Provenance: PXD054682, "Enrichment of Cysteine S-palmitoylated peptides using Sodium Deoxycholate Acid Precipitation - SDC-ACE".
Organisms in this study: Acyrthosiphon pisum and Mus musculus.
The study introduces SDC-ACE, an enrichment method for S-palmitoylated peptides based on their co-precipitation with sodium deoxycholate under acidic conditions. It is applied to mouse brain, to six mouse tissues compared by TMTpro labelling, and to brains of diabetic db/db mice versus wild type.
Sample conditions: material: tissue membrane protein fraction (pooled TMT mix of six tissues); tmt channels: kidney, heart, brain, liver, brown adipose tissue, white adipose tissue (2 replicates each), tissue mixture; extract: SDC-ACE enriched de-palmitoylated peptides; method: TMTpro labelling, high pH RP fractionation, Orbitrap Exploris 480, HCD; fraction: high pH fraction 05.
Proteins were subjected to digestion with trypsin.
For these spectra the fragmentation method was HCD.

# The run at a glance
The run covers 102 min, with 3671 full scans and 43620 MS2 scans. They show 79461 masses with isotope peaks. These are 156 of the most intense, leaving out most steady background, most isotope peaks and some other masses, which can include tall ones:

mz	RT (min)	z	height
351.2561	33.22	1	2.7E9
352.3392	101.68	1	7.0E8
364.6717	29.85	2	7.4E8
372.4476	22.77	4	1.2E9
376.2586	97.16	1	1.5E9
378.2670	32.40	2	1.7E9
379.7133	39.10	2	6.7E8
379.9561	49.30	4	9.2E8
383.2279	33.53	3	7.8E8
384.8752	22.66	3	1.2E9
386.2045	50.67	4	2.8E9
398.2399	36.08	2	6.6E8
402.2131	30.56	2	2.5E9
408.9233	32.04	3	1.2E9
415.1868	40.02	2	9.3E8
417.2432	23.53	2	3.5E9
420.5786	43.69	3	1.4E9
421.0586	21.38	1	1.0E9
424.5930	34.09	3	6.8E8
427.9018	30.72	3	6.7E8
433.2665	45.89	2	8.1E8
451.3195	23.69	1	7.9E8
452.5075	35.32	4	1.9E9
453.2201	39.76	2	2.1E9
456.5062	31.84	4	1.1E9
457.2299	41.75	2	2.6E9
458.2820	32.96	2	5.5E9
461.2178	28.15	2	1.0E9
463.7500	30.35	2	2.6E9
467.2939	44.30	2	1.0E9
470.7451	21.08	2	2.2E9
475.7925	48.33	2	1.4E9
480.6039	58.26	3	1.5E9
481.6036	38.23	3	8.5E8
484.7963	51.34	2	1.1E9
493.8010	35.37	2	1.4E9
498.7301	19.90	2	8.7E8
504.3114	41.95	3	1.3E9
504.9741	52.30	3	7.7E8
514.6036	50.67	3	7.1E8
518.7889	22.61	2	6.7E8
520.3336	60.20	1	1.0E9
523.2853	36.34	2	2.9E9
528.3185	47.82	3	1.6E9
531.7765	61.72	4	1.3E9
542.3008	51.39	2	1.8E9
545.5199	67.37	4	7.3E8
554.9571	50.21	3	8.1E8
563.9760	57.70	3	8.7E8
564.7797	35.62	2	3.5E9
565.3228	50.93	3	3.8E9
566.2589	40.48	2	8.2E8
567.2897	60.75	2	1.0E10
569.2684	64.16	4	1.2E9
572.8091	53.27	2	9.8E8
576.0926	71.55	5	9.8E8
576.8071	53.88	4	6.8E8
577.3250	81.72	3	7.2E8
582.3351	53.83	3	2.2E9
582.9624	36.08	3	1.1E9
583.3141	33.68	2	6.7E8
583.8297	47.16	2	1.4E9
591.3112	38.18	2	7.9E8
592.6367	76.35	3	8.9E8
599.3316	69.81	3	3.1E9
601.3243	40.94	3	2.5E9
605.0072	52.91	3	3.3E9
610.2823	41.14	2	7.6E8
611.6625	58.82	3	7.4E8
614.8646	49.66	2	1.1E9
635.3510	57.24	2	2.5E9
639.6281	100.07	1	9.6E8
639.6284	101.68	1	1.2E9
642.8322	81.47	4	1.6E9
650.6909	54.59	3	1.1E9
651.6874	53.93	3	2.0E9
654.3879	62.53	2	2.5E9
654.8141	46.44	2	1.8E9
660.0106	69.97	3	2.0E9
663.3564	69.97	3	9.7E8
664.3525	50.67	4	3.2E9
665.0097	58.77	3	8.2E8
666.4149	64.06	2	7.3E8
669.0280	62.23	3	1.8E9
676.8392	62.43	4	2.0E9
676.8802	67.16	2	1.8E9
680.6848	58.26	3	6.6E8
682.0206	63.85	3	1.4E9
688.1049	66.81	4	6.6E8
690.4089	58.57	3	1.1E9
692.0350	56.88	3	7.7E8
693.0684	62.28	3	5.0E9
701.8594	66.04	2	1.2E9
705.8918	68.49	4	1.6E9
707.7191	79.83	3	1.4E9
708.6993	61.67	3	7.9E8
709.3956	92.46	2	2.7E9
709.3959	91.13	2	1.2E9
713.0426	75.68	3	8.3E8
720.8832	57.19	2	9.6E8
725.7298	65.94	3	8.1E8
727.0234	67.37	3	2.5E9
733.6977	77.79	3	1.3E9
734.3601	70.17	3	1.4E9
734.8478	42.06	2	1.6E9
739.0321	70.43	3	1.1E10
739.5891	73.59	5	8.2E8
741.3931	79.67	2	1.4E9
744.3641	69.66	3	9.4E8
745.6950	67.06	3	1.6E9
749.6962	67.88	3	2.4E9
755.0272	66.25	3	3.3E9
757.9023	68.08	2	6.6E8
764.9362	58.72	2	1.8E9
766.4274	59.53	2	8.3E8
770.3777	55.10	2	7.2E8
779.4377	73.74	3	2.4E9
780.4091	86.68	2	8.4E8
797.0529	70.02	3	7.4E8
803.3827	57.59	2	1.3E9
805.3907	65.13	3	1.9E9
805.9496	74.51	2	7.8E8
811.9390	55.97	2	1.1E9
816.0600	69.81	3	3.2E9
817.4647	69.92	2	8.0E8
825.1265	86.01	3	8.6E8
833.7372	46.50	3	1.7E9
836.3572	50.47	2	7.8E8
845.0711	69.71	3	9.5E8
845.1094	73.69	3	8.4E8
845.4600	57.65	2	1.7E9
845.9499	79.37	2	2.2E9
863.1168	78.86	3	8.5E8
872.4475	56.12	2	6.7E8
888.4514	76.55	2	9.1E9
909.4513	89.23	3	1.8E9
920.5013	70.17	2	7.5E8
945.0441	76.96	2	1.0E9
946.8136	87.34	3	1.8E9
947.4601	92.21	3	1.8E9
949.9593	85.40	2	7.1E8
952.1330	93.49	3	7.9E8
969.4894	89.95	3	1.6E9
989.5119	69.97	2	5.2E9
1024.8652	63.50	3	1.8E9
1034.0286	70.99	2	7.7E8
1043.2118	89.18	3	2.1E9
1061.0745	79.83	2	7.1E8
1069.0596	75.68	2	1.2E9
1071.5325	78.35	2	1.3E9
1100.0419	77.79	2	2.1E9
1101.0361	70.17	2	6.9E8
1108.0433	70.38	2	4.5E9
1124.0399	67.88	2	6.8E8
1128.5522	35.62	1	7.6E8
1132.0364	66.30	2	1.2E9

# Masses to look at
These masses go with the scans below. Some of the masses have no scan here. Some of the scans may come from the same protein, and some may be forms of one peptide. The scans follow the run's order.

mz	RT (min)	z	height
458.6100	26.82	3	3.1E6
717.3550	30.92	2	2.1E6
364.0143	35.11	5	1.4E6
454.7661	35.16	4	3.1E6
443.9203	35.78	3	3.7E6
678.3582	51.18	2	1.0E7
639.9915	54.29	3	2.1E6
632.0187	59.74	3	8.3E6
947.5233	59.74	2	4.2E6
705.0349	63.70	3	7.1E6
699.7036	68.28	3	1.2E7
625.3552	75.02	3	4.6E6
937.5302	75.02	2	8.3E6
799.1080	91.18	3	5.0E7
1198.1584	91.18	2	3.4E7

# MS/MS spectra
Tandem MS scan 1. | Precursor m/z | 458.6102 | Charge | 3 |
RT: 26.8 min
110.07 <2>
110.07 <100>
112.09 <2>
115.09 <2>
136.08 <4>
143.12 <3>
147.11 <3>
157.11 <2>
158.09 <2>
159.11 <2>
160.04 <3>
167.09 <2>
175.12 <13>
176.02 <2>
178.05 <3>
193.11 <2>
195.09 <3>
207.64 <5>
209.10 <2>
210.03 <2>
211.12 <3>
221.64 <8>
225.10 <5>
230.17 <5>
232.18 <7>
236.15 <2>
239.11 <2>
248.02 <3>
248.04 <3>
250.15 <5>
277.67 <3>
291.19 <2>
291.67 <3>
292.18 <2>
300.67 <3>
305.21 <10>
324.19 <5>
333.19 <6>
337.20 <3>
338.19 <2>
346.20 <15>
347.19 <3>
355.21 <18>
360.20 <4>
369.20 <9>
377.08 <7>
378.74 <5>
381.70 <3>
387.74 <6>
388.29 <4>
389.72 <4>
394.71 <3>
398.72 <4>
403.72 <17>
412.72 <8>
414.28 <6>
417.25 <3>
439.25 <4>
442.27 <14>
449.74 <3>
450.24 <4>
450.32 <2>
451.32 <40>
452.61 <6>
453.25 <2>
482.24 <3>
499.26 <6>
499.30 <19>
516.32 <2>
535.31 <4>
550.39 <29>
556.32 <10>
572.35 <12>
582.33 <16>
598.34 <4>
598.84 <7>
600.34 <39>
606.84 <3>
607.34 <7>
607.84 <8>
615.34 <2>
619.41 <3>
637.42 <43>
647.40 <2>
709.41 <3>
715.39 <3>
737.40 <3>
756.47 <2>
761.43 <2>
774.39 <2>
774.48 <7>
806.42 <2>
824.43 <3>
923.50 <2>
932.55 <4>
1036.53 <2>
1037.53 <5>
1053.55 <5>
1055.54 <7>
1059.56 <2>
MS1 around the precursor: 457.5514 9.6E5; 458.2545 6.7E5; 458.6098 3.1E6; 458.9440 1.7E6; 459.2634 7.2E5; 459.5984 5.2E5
Fragment annotation: imm H at 110.07 | int. TH-CO at 211.12 | b1++ at 221.64 | int. HS at 225.10 | int. TH at 239.11 | b2++ at 250.15 | b3-H2O++ at 291.67 | b3++ at 300.67 | cleaved tag at 305.21 | b4-H2O++ at 360.20 | b4++ at 369.20 | y4-H2O++ at 378.74 | y4++ at 387.74 | b5-H2O++ at 403.72 | b5++ at 412.72 | a1 at 414.28 | b1 at 442.27 | y1 at 451.32 | precursor-H2O+++ at 452.61 | b6-H2O++ at 453.25 | b2 at 499.30 | y2 at 550.39 | a3 at 572.35 | b3-H2O at 582.33 | b3 at 600.34 | y3-H2O at 619.41 | y3 at 637.42 | a4 at 709.41 | b4 at 737.40 | y4-H2O at 756.47 | y4 at 774.48 | b5-H2O at 806.42 | b5 at 824.43 | b6 at 923.50 | y6 at 932.55
Proposed peptides:
1. [+304.2071]-HGTHSVK[+304.2071] [99%]

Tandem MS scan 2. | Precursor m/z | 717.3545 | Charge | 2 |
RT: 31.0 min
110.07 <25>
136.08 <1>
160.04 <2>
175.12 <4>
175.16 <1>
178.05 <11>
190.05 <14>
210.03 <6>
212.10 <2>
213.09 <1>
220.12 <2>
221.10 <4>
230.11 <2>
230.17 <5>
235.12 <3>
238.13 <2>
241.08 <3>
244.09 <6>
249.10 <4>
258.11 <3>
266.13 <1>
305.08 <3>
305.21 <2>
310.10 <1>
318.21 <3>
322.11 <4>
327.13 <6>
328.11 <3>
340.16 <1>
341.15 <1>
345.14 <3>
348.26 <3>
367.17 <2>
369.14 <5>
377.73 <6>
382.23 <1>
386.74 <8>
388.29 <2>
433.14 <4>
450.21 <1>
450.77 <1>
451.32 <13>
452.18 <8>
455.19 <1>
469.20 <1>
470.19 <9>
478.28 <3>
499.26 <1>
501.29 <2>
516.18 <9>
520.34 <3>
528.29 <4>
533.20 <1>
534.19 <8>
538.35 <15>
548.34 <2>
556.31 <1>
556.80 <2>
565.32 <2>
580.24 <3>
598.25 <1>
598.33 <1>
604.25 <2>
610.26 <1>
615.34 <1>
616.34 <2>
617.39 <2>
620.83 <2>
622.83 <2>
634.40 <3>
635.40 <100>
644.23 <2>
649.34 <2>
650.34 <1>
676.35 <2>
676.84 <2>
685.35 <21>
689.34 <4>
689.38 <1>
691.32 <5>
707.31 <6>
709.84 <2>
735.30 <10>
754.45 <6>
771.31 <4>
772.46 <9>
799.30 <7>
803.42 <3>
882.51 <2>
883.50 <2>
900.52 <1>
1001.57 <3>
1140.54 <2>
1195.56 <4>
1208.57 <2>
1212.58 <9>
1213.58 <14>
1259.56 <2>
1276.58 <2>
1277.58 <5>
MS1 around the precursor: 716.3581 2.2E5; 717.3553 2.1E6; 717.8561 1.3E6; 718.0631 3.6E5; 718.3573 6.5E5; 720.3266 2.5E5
Fragment annotation: imm H at 110.07 | b1 at 190.05 | int. QT-H2O at 212.10 | int. QT at 230.11 | int. HP at 235.12 | int. QH-CO at 238.13 | b2-CH4SO at 241.08 | int. DQ at 244.09 | int. QH at 266.13 | b2 at 305.08 | cleaved tag at 305.21 | int. DQT-H2O at 327.13 | int. DQT at 345.14 | int. TQH at 367.17 | b3-CH4SO at 369.14 | y4-H2O++ at 377.73 | y4++ at 386.74 | b3 at 433.14 | int. QHPS at 450.21 | y5++ at 450.77 | y1 at 451.32 | b4-CH4SO at 470.19 | y6++ at 501.29 | b4-H2O at 516.18 | y2-H2O at 520.34 | b4 at 534.19 | y2 at 538.35 | y7-H2O++ at 556.31 | y7-NH3++ at 556.80 | y7++ at 565.32 | b5-CH4SO at 598.25 | y3-H2O at 617.39 | y8++ at 622.83 | y3 at 635.40 | b5-H2O at 644.23 | precursor-CH4SO++ at 685.35 | b6-CH4SO at 735.30 | y4-H2O at 754.45 | a6 at 771.31 | y4 at 772.46 | b6 at 799.30 | y5-H2O at 882.51 | y5-NH3 at 883.50 | y5 at 900.52 | y6 at 1001.57
Proposed peptides:
1. [+42.0106]-M[+15.9949]DQTQHPSK[+304.2071] [99%]

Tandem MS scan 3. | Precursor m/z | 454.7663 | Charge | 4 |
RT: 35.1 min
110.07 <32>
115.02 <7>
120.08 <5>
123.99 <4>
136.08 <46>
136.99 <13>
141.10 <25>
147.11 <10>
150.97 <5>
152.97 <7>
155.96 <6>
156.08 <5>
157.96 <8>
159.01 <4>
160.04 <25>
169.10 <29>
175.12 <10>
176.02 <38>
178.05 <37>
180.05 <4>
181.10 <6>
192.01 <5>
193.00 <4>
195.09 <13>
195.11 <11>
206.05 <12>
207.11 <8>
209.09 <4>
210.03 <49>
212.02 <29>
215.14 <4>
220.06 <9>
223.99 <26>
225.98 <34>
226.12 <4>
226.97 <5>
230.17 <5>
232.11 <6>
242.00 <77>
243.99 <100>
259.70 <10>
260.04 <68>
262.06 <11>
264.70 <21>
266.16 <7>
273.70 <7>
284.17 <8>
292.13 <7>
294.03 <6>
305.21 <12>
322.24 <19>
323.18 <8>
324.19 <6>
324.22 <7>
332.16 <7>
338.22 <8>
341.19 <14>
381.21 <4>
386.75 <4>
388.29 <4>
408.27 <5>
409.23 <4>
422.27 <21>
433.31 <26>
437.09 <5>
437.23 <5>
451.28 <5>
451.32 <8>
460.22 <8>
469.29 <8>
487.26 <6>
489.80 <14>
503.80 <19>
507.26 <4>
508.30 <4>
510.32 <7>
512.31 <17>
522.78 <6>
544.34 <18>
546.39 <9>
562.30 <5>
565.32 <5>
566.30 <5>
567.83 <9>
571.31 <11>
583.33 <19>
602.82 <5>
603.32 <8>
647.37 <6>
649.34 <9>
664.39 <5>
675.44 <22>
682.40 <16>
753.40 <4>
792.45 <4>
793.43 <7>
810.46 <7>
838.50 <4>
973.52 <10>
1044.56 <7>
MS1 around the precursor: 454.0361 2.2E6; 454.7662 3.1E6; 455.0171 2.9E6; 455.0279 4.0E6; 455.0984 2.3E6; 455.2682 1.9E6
Fragment annotation: cleaved tag at 305.21 | b3++ at 338.22 | b4++ at 386.75 | y1-H2O at 433.31 | y1 at 451.32 | y8++ at 522.78 | y9-H2O++ at 562.30 | b8++ at 567.83 | y9++ at 571.31 | b9-NH3++ at 602.82 | y4-H2O at 664.39 | b3 at 675.44 | y4 at 682.40 | y8 at 1044.56
Proposed peptides:
1. [+304.2071]-RTLPSTSSSGSK[+304.2071] [85%]

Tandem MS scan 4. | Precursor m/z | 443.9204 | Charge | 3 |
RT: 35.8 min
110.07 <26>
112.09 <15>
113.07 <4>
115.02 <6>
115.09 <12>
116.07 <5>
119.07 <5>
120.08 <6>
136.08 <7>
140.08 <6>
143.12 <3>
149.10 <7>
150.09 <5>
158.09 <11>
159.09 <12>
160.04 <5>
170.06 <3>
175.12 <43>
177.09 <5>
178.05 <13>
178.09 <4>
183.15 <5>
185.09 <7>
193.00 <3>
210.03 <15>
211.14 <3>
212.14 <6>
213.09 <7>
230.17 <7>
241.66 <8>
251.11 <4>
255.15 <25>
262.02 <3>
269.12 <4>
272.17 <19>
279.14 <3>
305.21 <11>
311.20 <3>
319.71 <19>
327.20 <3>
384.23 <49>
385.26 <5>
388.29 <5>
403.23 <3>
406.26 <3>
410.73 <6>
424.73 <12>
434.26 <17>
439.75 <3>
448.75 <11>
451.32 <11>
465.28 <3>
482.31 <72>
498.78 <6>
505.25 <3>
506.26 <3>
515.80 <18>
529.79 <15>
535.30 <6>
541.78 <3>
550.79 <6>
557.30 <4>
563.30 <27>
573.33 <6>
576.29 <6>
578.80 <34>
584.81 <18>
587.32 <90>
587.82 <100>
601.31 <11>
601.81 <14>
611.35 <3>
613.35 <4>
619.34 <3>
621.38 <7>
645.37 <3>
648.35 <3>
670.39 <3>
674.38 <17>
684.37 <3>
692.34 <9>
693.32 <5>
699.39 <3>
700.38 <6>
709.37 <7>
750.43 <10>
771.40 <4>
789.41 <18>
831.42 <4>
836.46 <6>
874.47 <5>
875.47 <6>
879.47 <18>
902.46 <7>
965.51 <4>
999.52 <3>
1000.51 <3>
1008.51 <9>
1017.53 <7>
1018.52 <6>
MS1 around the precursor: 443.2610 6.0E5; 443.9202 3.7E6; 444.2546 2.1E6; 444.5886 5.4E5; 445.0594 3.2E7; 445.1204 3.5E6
Fragment annotation: imm R-NH3 at 112.09 | y1-NH3 at 158.09 | y1 at 175.12 | y4++ at 241.66 | y2-NH3 at 255.15 | y2 at 272.17 | cleaved tag at 305.21 | y5-NH3++ at 311.20 | y5++ at 319.71 | y6++ at 384.23 | y3 at 385.26 | a1 at 406.26 | b4++ at 424.73 | b1 at 434.26 | y7-H2O++ at 439.75 | y7++ at 448.75 | y4-NH3 at 465.28 | y4 at 482.31 | b6++ at 529.79 | a2 at 535.30 | b2 at 563.30 | y5-NH3 at 621.38 | b3 at 692.34 | y6-NH3 at 750.43 | b4-NH3 at 831.42 | y7-NH3 at 879.47
Proposed peptides:
1. [+304.2071]-EEERPLPR [99%]

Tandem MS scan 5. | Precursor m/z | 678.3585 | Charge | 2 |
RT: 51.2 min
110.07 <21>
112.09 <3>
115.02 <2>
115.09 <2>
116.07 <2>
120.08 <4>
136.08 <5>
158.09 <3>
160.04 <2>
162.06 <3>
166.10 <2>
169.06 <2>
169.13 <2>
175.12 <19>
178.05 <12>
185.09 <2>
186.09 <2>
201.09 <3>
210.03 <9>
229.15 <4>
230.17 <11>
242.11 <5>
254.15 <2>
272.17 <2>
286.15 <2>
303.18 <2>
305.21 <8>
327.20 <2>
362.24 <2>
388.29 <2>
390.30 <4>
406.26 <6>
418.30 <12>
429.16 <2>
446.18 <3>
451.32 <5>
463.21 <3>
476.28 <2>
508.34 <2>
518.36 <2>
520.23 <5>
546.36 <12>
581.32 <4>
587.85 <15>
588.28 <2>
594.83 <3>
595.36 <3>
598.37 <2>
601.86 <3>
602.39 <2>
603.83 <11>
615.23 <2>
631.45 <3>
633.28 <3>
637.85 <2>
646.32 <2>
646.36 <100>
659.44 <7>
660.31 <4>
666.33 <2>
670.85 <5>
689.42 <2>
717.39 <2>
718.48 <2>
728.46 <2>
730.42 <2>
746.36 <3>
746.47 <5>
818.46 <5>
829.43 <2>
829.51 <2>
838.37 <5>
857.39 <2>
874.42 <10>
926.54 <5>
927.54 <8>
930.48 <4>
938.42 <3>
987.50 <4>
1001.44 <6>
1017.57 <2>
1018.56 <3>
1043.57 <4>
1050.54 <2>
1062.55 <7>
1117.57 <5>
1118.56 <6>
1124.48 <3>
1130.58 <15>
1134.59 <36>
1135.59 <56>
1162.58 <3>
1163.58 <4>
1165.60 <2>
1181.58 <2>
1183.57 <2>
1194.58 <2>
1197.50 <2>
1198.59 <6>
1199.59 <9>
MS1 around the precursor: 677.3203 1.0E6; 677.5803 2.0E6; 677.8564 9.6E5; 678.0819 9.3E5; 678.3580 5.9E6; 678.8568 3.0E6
Fragment annotation: imm R-NH3 at 112.09 | y1-NH3 at 158.09 | y1 at 175.12 | y2-NH3 at 286.15 | y2 at 303.18 | cleaved tag at 305.21 | a1 at 390.30 | b1 at 418.30 | y3-NH3 at 446.18 | y3 at 463.21 | a2 at 518.36 | b2 at 546.36 | a3 at 631.45 | y5-CH4SO at 633.28 | precursor-CH4SO++ at 646.36 | b3 at 659.44 | a4 at 718.48 | b4-H2O at 728.46 | y6-CH4SO at 746.36 | b4 at 746.47 | b5-CH4SO at 829.51 | y7-CH4SO at 874.42 | y7 at 938.42 | b7-H2O at 1163.58
Proposed peptides:
1. [+304.2071]-LQISM[+15.9949]C[+57.0215]QR [90%]

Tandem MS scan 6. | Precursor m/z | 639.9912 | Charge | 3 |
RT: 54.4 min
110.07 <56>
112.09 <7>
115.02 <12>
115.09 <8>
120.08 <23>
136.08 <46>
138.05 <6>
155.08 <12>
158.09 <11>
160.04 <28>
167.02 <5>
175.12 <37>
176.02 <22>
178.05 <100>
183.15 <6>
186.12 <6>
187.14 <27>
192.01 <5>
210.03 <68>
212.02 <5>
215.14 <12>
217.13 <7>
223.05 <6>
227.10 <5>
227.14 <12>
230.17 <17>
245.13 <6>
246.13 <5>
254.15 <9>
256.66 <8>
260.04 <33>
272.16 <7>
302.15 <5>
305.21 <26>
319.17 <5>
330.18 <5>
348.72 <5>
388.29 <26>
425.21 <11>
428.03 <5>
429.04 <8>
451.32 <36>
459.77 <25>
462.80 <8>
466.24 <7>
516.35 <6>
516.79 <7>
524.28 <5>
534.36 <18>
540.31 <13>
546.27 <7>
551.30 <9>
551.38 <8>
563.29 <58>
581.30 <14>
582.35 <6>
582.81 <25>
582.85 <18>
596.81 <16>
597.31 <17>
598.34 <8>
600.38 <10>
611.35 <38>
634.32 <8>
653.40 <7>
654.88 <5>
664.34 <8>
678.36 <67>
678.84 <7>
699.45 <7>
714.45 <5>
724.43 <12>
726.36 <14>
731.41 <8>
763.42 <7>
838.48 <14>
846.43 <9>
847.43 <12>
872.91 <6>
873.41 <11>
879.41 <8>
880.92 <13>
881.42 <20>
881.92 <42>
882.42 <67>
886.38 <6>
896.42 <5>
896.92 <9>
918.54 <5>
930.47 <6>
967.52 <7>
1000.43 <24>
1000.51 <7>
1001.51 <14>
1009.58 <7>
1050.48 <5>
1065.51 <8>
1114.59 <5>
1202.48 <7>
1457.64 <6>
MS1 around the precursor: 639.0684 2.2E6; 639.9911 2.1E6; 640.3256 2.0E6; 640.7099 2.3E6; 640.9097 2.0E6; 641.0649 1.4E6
Fragment annotation: imm R-NH3 at 112.09 | imm F at 120.08 | imm Y at 136.08 | y1-NH3 at 158.09 | y1 at 175.12 | y3-NH3 at 302.15 | cleaved tag at 305.21 | y3 at 319.17 | b6++ at 459.77 | y4 at 466.24 | b7++ at 516.79 | y5-NH3 at 546.27 | y5 at 563.29 | b8++ at 596.81 | b8++ M+1 at 597.31 | b3-NH3 at 600.38 | precursor-NH3+++ at 634.32 | b4-NH3 at 699.45 | y6 at 726.36 | y7 at 886.38 | b6 at 918.54 | y8 at 1000.43 | y13 at 1457.64
Proposed peptides:
1. [+304.2071]-RGVVSDNC[+57.0215]YPFSGR [99%]

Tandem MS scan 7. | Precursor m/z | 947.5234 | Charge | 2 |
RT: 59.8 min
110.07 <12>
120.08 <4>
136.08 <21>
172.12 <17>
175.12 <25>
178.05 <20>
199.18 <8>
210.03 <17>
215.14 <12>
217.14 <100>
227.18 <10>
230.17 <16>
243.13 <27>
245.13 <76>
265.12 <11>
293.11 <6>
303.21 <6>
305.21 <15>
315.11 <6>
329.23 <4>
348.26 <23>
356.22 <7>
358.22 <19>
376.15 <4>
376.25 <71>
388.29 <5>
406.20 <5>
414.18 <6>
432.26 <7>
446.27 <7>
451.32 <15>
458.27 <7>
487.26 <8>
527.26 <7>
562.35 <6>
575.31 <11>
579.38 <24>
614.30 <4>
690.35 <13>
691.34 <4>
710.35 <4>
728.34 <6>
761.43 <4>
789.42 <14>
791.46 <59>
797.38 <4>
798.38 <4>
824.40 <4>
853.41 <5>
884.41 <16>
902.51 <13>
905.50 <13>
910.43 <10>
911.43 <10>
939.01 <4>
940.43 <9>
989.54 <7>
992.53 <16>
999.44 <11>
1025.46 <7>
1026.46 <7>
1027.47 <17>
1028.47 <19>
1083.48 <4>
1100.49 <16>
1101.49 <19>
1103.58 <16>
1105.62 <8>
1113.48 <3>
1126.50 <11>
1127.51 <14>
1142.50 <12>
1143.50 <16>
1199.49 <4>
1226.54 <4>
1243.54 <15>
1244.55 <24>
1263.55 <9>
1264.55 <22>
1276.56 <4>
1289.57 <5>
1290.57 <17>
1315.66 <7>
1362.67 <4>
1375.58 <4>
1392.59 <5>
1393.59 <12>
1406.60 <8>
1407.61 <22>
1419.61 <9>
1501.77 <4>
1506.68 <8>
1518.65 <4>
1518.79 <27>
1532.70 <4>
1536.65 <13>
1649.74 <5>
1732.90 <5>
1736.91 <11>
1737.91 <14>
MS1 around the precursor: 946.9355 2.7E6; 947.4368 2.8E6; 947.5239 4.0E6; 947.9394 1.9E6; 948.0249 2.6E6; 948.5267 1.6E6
Fragment annotation: cleaved tag at 305.21 | int. PGC[+57.0215] at 315.11 | a1 at 348.26 | b1 at 376.25 | int. PGC[+57.0215]V at 414.18 | y1 at 451.32 | int. PGC[+57.0215]VL at 527.26 | y2-NH3 at 562.35 | y2 at 579.38 | int. PGC[+57.0215]VLS at 614.30 | b4 at 690.35 | a5 at 761.43 | b5 at 789.42 | y4 at 791.46 | b6 at 902.51 | y5 at 905.50 | precursor-NH3++ at 939.01 | b7 at 989.54 | y6 at 992.53 | b8 at 1103.58 | y7 at 1105.62 | b10 at 1315.66 | y11-NH3 at 1501.77 | y11 at 1518.79
Proposed peptides:
1. [+304.2071]-APGC[+57.0215]VLSNPDQK[+304.2071] [99%]

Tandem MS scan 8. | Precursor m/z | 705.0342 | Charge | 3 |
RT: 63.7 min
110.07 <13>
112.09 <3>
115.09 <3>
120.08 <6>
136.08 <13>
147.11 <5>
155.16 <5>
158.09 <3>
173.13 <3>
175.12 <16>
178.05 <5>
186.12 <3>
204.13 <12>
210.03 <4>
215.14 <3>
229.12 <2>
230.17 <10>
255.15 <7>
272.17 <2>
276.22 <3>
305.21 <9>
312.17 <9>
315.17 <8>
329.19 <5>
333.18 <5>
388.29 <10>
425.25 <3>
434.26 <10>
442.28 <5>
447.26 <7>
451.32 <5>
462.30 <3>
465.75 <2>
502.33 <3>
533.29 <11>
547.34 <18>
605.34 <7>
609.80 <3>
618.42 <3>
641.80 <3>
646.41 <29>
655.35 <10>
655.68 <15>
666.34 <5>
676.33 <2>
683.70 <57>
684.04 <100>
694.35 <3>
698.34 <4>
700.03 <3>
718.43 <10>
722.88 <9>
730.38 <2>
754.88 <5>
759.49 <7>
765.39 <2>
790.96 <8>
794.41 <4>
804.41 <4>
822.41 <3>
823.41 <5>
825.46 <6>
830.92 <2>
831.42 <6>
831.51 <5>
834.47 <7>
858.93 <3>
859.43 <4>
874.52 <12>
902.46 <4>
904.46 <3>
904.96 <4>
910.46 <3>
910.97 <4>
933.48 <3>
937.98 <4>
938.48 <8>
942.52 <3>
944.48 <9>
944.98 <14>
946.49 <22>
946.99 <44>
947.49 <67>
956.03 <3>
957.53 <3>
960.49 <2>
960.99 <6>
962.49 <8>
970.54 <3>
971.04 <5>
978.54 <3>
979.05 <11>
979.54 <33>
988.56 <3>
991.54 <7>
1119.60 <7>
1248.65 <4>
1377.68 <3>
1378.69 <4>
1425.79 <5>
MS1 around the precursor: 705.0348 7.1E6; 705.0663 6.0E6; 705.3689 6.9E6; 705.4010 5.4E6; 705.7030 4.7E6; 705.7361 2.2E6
Fragment annotation: imm R-NH3 at 112.09 | imm Y at 136.08 | y1-NH3 at 158.09 | y1 at 175.12 | y2-NH3 at 255.15 | y2 at 272.17 | cleaved tag at 305.21 | y3-NH3 at 312.17 | y3 at 329.19 | y4-NH3 at 425.25 | y4 at 442.28 | y5 at 605.34 | b7++ at 641.80 | precursor-CH4SO+++ at 683.70 | precursor-CH4SO+++ M+1 at 684.04 | b8++ at 698.34 | y6 at 718.43 | b9++ at 754.88 | y13-H2O++ at 822.41 | y13++ at 831.42 | y7 at 831.51 | b13-H2O++ at 960.99 | y8 at 991.54 | y9 at 1119.60 | y10 at 1248.65 | y11 at 1377.68 | y11 M+1 at 1378.69
Proposed peptides:
1. [+304.2071]-M[+15.9949]QREEQC[+57.0215]ILYLGPR [90%]

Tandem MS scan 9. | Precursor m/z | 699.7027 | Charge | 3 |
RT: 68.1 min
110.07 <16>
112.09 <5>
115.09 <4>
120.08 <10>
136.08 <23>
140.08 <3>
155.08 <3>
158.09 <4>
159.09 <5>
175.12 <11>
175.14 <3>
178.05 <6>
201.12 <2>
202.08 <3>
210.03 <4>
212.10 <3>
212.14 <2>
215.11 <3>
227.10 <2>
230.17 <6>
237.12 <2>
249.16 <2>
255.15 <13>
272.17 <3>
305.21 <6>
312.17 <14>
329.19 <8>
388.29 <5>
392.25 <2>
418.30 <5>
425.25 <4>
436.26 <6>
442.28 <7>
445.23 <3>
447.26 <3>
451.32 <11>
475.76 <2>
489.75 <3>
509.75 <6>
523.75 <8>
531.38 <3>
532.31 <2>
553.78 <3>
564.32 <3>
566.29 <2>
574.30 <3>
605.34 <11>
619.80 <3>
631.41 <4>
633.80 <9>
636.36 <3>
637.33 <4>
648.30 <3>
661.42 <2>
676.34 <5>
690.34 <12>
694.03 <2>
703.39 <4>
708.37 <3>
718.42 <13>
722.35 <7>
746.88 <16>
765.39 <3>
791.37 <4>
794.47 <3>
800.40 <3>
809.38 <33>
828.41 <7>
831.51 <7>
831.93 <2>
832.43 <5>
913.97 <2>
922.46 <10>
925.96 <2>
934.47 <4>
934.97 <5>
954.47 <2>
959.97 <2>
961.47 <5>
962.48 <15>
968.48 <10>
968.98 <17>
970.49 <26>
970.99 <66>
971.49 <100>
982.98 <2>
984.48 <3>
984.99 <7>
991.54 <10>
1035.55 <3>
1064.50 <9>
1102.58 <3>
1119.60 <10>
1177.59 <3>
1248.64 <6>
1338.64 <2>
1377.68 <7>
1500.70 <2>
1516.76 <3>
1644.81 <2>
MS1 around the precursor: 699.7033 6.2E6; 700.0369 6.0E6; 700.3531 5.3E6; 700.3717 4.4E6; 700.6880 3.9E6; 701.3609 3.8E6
Against scan 8, the neutral mass is about 15.99 Da lighter. Recurring here: that scan's y4, y5, y6, y7, y8, y9, y10 and y11. Shifted by that mass, divided by the ion's charge: scan 8's b7++ to 633.80, b8++ to 690.34, b9++ to 746.88.
Fragment annotation: imm R-NH3 at 112.09 | imm Y at 136.08 | y1-NH3 at 158.09 | y1 at 175.12 | y2-NH3 at 255.15 | y2 at 272.17 | cleaved tag at 305.21 | y3-NH3 at 312.17 | y3 at 329.19 | y4-NH3 at 425.25 | b1 at 436.26 | y4 at 442.28 | b5++ at 489.75 | b6++ at 553.78 | b2 at 564.32 | y5 at 605.34 | b7++ at 633.80 | b8++ at 690.34 | precursor-NH3+++ at 694.03 | b3-NH3 at 703.39 | y6 at 718.42 | b9++ at 746.88 | b10++ at 828.41 | y7 at 831.51 | b4-NH3 at 832.43 | b5-NH3 at 961.47 | y8 at 991.54 | y9-NH3 at 1102.58 | y9 at 1119.60 | y10 at 1248.64 | y11 at 1377.68 | y12-NH3 at 1516.76 | y13-NH3 at 1644.81
Proposed peptides:
1. [+304.2071]-MQREEQC[+57.0215]ILYLGPR [99%]

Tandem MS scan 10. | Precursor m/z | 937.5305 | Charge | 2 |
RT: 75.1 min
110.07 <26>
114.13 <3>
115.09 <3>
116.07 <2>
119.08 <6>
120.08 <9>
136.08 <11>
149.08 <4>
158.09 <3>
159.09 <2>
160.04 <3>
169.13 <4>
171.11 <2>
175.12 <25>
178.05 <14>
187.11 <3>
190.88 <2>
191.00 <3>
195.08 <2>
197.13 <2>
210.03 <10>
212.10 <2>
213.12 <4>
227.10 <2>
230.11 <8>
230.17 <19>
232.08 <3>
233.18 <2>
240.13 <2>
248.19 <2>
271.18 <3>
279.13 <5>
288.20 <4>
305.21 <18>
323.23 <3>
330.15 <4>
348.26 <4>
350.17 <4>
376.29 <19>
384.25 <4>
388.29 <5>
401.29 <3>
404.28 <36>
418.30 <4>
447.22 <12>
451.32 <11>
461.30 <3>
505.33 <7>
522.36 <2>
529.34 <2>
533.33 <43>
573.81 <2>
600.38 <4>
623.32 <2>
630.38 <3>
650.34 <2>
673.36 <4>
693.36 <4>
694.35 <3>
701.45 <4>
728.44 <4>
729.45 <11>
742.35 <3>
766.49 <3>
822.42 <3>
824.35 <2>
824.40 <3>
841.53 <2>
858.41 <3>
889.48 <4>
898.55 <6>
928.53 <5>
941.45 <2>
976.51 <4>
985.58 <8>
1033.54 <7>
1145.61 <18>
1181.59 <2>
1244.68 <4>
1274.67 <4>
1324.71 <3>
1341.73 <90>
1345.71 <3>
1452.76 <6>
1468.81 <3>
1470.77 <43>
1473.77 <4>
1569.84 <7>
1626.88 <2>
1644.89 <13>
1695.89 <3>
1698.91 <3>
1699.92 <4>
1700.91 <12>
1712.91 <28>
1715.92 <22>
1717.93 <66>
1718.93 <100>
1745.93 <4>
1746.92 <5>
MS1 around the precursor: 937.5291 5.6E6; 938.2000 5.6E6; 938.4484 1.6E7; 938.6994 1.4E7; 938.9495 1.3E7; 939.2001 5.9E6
Fragment annotation: y1-NH3 at 158.09 | int. PV-CO at 169.13 | int. GL at 171.11 | y1 at 175.12 | int. PV at 197.13 | int. EP at 227.10 | y2-NH3 at 271.18 | y2 at 288.20 | cleaved tag at 305.21 | a1 at 376.29 | y3 at 401.29 | b1 at 404.28 | a2 at 505.33 | y4 at 529.34 | b2 at 533.33 | y5 at 600.38 | b3 at 630.38 | a4 at 701.45 | y6 at 728.44 | b4 at 729.45 | y7 at 841.53 | b5 at 889.48 | y8 at 898.55 | precursor-H2O++ at 928.53 | b6 at 976.51 | y9 at 985.58 | b7 at 1033.54 | y10 at 1145.61 | y11 at 1244.68 | b9 at 1274.67 | y12-NH3 at 1324.71 | y12 at 1341.73 | b10 at 1345.71 | y13-H2O at 1452.76 | y13 at 1470.77 | b11 at 1473.77
Proposed peptides:
1. [+304.2071]-VEPVC[+57.0215]SGLQAQILR [99%]

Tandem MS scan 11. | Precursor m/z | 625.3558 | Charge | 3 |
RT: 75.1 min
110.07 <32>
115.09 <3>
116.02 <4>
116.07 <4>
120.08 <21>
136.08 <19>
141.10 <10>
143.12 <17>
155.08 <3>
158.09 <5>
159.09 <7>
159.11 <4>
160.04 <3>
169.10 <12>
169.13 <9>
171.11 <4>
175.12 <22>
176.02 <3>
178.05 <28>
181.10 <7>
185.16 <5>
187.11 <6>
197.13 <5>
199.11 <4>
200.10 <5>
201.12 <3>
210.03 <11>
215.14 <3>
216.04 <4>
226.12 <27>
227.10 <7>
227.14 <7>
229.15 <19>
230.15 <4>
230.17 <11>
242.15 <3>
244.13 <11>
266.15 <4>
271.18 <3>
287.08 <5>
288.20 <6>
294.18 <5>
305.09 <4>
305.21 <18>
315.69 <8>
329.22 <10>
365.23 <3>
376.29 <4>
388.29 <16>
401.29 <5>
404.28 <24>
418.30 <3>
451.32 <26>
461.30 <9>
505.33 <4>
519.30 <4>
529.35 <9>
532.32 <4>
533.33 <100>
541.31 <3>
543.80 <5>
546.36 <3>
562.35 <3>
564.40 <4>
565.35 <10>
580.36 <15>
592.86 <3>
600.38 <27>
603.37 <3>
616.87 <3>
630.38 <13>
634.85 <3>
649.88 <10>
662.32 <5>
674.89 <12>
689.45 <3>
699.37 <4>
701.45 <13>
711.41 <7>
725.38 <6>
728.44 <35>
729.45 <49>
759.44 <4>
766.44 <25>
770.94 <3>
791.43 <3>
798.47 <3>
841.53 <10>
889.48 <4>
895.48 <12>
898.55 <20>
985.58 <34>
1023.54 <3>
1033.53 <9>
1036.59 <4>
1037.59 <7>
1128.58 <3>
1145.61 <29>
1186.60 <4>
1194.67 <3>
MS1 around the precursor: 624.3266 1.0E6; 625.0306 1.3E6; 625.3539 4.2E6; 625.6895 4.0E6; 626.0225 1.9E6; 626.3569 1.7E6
The same neutral mass as scan 10, at another charge and at about the same time. Shared peaks include that scan's y3, y4, y5, y6, y7, y8, y9 and y10.
Fragment annotation: int. GL-CO at 143.12 | y1-NH3 at 158.09 | int. PV-CO at 169.13 | int. GL at 171.11 | y1 at 175.12 | int. PV at 197.13 | int. EP-CO at 199.11 | int. QA at 200.10 | int. EP at 227.10 | int. LQ at 242.15 | y2-NH3 at 271.18 | int. C[+57.0215]SG-H2O at 287.08 | y2 at 288.20 | int. C[+57.0215]SG at 305.09 | cleaved tag at 305.21 | a1 at 376.29 | y3 at 401.29 | b1 at 404.28 | a2 at 505.33 | y4 at 529.35 | b2 at 533.33 | y5 at 600.38 | b3 at 630.38 | a4 at 701.45 | y6-NH3 at 711.41 | y6 at 728.44 | b4 at 729.45 | y7 at 841.53 | b5 at 889.48 | y8 at 898.55 | y9 at 985.58 | b7 at 1033.53 | y10 at 1145.61
Proposed peptides:
1. [+304.2071]-VEPVC[+57.0215]SGLQAQILR [99%]

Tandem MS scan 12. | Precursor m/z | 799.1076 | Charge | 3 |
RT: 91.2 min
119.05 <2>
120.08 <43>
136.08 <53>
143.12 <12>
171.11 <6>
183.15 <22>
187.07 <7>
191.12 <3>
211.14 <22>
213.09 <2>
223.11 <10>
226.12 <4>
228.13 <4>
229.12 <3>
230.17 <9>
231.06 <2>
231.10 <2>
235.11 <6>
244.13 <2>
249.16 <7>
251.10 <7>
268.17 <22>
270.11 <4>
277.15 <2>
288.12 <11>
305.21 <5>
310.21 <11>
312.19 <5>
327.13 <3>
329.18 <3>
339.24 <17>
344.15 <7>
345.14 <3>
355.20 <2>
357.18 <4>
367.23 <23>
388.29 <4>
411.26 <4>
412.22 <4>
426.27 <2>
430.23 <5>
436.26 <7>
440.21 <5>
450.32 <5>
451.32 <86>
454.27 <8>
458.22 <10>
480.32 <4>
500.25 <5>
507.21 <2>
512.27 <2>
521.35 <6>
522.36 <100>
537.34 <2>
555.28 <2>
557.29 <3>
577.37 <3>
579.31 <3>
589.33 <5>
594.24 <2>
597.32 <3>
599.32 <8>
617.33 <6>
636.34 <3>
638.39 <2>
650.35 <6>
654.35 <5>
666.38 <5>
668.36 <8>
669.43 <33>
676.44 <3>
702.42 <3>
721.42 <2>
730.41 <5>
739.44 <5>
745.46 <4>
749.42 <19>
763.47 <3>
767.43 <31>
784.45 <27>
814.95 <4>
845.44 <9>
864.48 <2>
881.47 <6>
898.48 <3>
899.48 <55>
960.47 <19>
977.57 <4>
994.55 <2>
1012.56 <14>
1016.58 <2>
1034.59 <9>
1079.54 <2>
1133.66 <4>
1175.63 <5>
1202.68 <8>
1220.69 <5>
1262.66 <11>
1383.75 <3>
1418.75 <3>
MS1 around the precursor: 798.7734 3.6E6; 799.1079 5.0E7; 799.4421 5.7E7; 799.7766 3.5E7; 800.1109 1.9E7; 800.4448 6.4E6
Fragment annotation: imm F at 120.08 | imm Y at 136.08 | a2 at 143.12 | b2 at 171.11 | int. PI-CO at 183.15 | int. GE at 187.07 | int. PI at 211.14 | int. ET-H2O at 213.09 | int. SY-CO at 223.11 | int. GVS-H2O at 226.12 | b3 at 228.13 | int. ID at 229.12 | int. DD at 231.06 | int. ET at 231.10 | int. GVS at 244.13 | int. YI-CO at 249.16 | int. SY at 251.10 | int. PLG at 268.17 | int. GET-H2O at 270.11 | int. YI at 277.15 | int. GET at 288.12 | cleaved tag at 305.21 | int. PIV at 310.21 | int. TPI at 312.19 | a4 at 329.18 | int. IDD at 344.15 | b4 at 357.18 | int. VPLG at 367.23 | int. TPIV at 411.26 | a5 at 430.23 | b5-H2O at 440.21 | y1 at 451.32 | int. PLGVS at 454.27 | b5 at 458.22 | int. YIDD at 507.21 | y2 at 522.36 | b6 at 555.28 | int. PIVPLG at 577.37 | y7-H2O++ at 579.31 | int. PLGVSY at 617.33 | b7-H2O at 650.35 | b7 at 668.36 | y3 at 669.43 | a8 at 739.44 | b8-H2O at 749.42 | b8 at 767.43 | y4 at 784.45 | y12++ at 814.95 | b9 at 864.48 | y5-H2O at 881.47 | y5 at 899.48 | b10 at 977.57 | y6-H2O at 994.55 | y6 at 1012.56 | b11-H2O at 1016.58 | b11 at 1034.59 | b12 at 1133.66 | y7 at 1175.63 | b13-H2O at 1202.68 | b13 at 1220.69 | y8 at 1262.66 | b14 at 1383.75 | y10 at 1418.75
Proposed peptides:
1. GIGETPIVPLGVSYIDDFAK[+304.2071] [99%]

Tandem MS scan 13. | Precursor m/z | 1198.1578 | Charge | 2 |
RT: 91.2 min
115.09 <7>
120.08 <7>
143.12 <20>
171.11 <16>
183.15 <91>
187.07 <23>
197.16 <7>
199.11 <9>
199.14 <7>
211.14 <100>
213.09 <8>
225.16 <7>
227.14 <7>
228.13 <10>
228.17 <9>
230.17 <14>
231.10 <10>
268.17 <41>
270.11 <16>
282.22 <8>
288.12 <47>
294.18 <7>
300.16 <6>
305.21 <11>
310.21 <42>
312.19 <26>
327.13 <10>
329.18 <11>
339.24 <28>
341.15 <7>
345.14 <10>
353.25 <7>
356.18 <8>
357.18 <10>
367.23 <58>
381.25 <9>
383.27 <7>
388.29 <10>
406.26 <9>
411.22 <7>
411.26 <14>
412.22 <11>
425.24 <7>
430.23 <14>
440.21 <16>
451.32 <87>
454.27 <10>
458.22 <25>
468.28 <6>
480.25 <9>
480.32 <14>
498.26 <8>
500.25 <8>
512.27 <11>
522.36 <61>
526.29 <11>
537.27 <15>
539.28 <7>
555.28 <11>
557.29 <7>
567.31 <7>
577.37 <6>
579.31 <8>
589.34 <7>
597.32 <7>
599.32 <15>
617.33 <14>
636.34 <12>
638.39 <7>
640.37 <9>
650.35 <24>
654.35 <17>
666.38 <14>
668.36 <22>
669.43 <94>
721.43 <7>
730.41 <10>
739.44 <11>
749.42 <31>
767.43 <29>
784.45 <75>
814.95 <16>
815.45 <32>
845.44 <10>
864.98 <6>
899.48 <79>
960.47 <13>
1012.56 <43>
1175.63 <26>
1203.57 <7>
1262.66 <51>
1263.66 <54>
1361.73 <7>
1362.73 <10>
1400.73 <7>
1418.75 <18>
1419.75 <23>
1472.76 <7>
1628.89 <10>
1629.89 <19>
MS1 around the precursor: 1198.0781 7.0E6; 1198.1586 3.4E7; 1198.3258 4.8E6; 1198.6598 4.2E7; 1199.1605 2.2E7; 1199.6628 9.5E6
Same neutral mass as scan 12, at another charge and at about the same time. The peaks in common include scan 12's y3, y4, y5, y6, y7, y8, y10 and y12++.
Fragment annotation: imm F at 120.08 | a2 at 143.12 | b2 at 171.11 | int. PI-CO at 183.15 | int. GE at 187.07 | int. TP at 199.11 | int. PI at 211.14 | int. ET-H2O at 213.09 | b3 at 228.13 | int. ET at 231.10 | int. PLG at 268.17 | int. GET-H2O at 270.11 | int. GET at 288.12 | int. TPI-H2O at 294.18 | int. IGE at 300.16 | cleaved tag at 305.21 | int. PIV at 310.21 | int. TPI at 312.19 | a4 at 329.18 | b4 at 357.18 | int. VPLG at 367.23 | int. TPIV at 411.26 | a5 at 430.23 | b5-H2O at 440.21 | y1 at 451.32 | int. PLGVS at 454.27 | b5 at 458.22 | y2 at 522.36 | b6-H2O at 537.27 | b6 at 555.28 | int. PIVPLG at 577.37 | int. PLGVSY at 617.33 | a7 at 640.37 | b7-H2O at 650.35 | b7 at 668.36 | y3 at 669.43 | a8 at 739.44 | b8-H2O at 749.42 | b8 at 767.43 | y4 at 784.45 | y12++ at 814.95 | y5 at 899.48 | y6 at 1012.56 | y7 at 1175.63 | y8 at 1262.66 | y8 M+1 at 1263.66 | y9 at 1361.73 | y9 M+1 at 1362.73 | y10-H2O at 1400.73 | y10 at 1418.75 | y10 M+1 at 1419.75 | y12 at 1628.89 | y12 M+1 at 1629.89
Proposed peptides:
1. GIGETPIVPLGVSYIDDFAK[+304.2071] [99%]

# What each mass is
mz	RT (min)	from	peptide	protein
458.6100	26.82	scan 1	[+304.2071]-HGTHSVK[+304.2071]	Tinagl1
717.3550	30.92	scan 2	[+42.0106]-M[+15.9949]DQTQHPSK[+304.2071]	Slco1b2
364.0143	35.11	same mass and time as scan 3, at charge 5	[+304.2071]-RTLPSTSSSGSK[+304.2071]	Nfic
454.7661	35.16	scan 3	[+304.2071]-RTLPSTSSSGSK[+304.2071]	Nfic
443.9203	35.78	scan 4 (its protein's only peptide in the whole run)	[+304.2071]-EEERPLPR	Kcna3 (rests on one peptide)
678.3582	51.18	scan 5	[+304.2071]-LQISM[+15.9949]C[+57.0215]QR	Fkbp5
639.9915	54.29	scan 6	[+304.2071]-RGVVSDNC[+57.0215]YPFSGR	Tinagl1
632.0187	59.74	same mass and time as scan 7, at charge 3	[+304.2071]-APGC[+57.0215]VLSNPDQK[+304.2071]	Nfic
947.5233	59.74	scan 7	[+304.2071]-APGC[+57.0215]VLSNPDQK[+304.2071]	Nfic
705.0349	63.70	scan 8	[+304.2071]-M[+15.9949]QREEQC[+57.0215]ILYLGPR	Fkbp5
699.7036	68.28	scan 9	[+304.2071]-MQREEQC[+57.0215]ILYLGPR	Fkbp5
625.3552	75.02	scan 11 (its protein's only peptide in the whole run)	[+304.2071]-VEPVC[+57.0215]SGLQAQILR	Chchd6 (rests on one peptide)
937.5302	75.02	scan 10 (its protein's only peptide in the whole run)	[+304.2071]-VEPVC[+57.0215]SGLQAQILR	Chchd6 (rests on one peptide)
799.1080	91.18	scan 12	GIGETPIVPLGVSYIDDFAK[+304.2071]	Slco1b2
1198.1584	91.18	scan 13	GIGETPIVPLGVSYIDDFAK[+304.2071]	Slco1b2

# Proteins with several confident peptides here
- Scans 1 and 6: 2 peptides of Tubulointerstitial nephritis antigen-like (Tinagl1, Q99JR5). These scans cover residues 284-297 and 396-402 of its 466 residues.
- Scans 2, 12 and 13: 2 peptides of Solute carrier organic anion transporter family member 1B2 (Slco1b2, Q9JJL3). These scans cover residues 1-9 and 177-196 of its 689 residues.
- Scans 3 and 7: 2 peptides of Nuclear factor 1 C-type (Nfic, P70255). These scans cover residues 101-112 and 269-280 of its 439 residues.
- Scans 5, 8 and 9: 2 peptides of Peptidyl-prolyl cis-trans isomerase FKBP5 (Fkbp5, Q64378). These scans cover residues 209-222 and 389-396 of its 456 residues.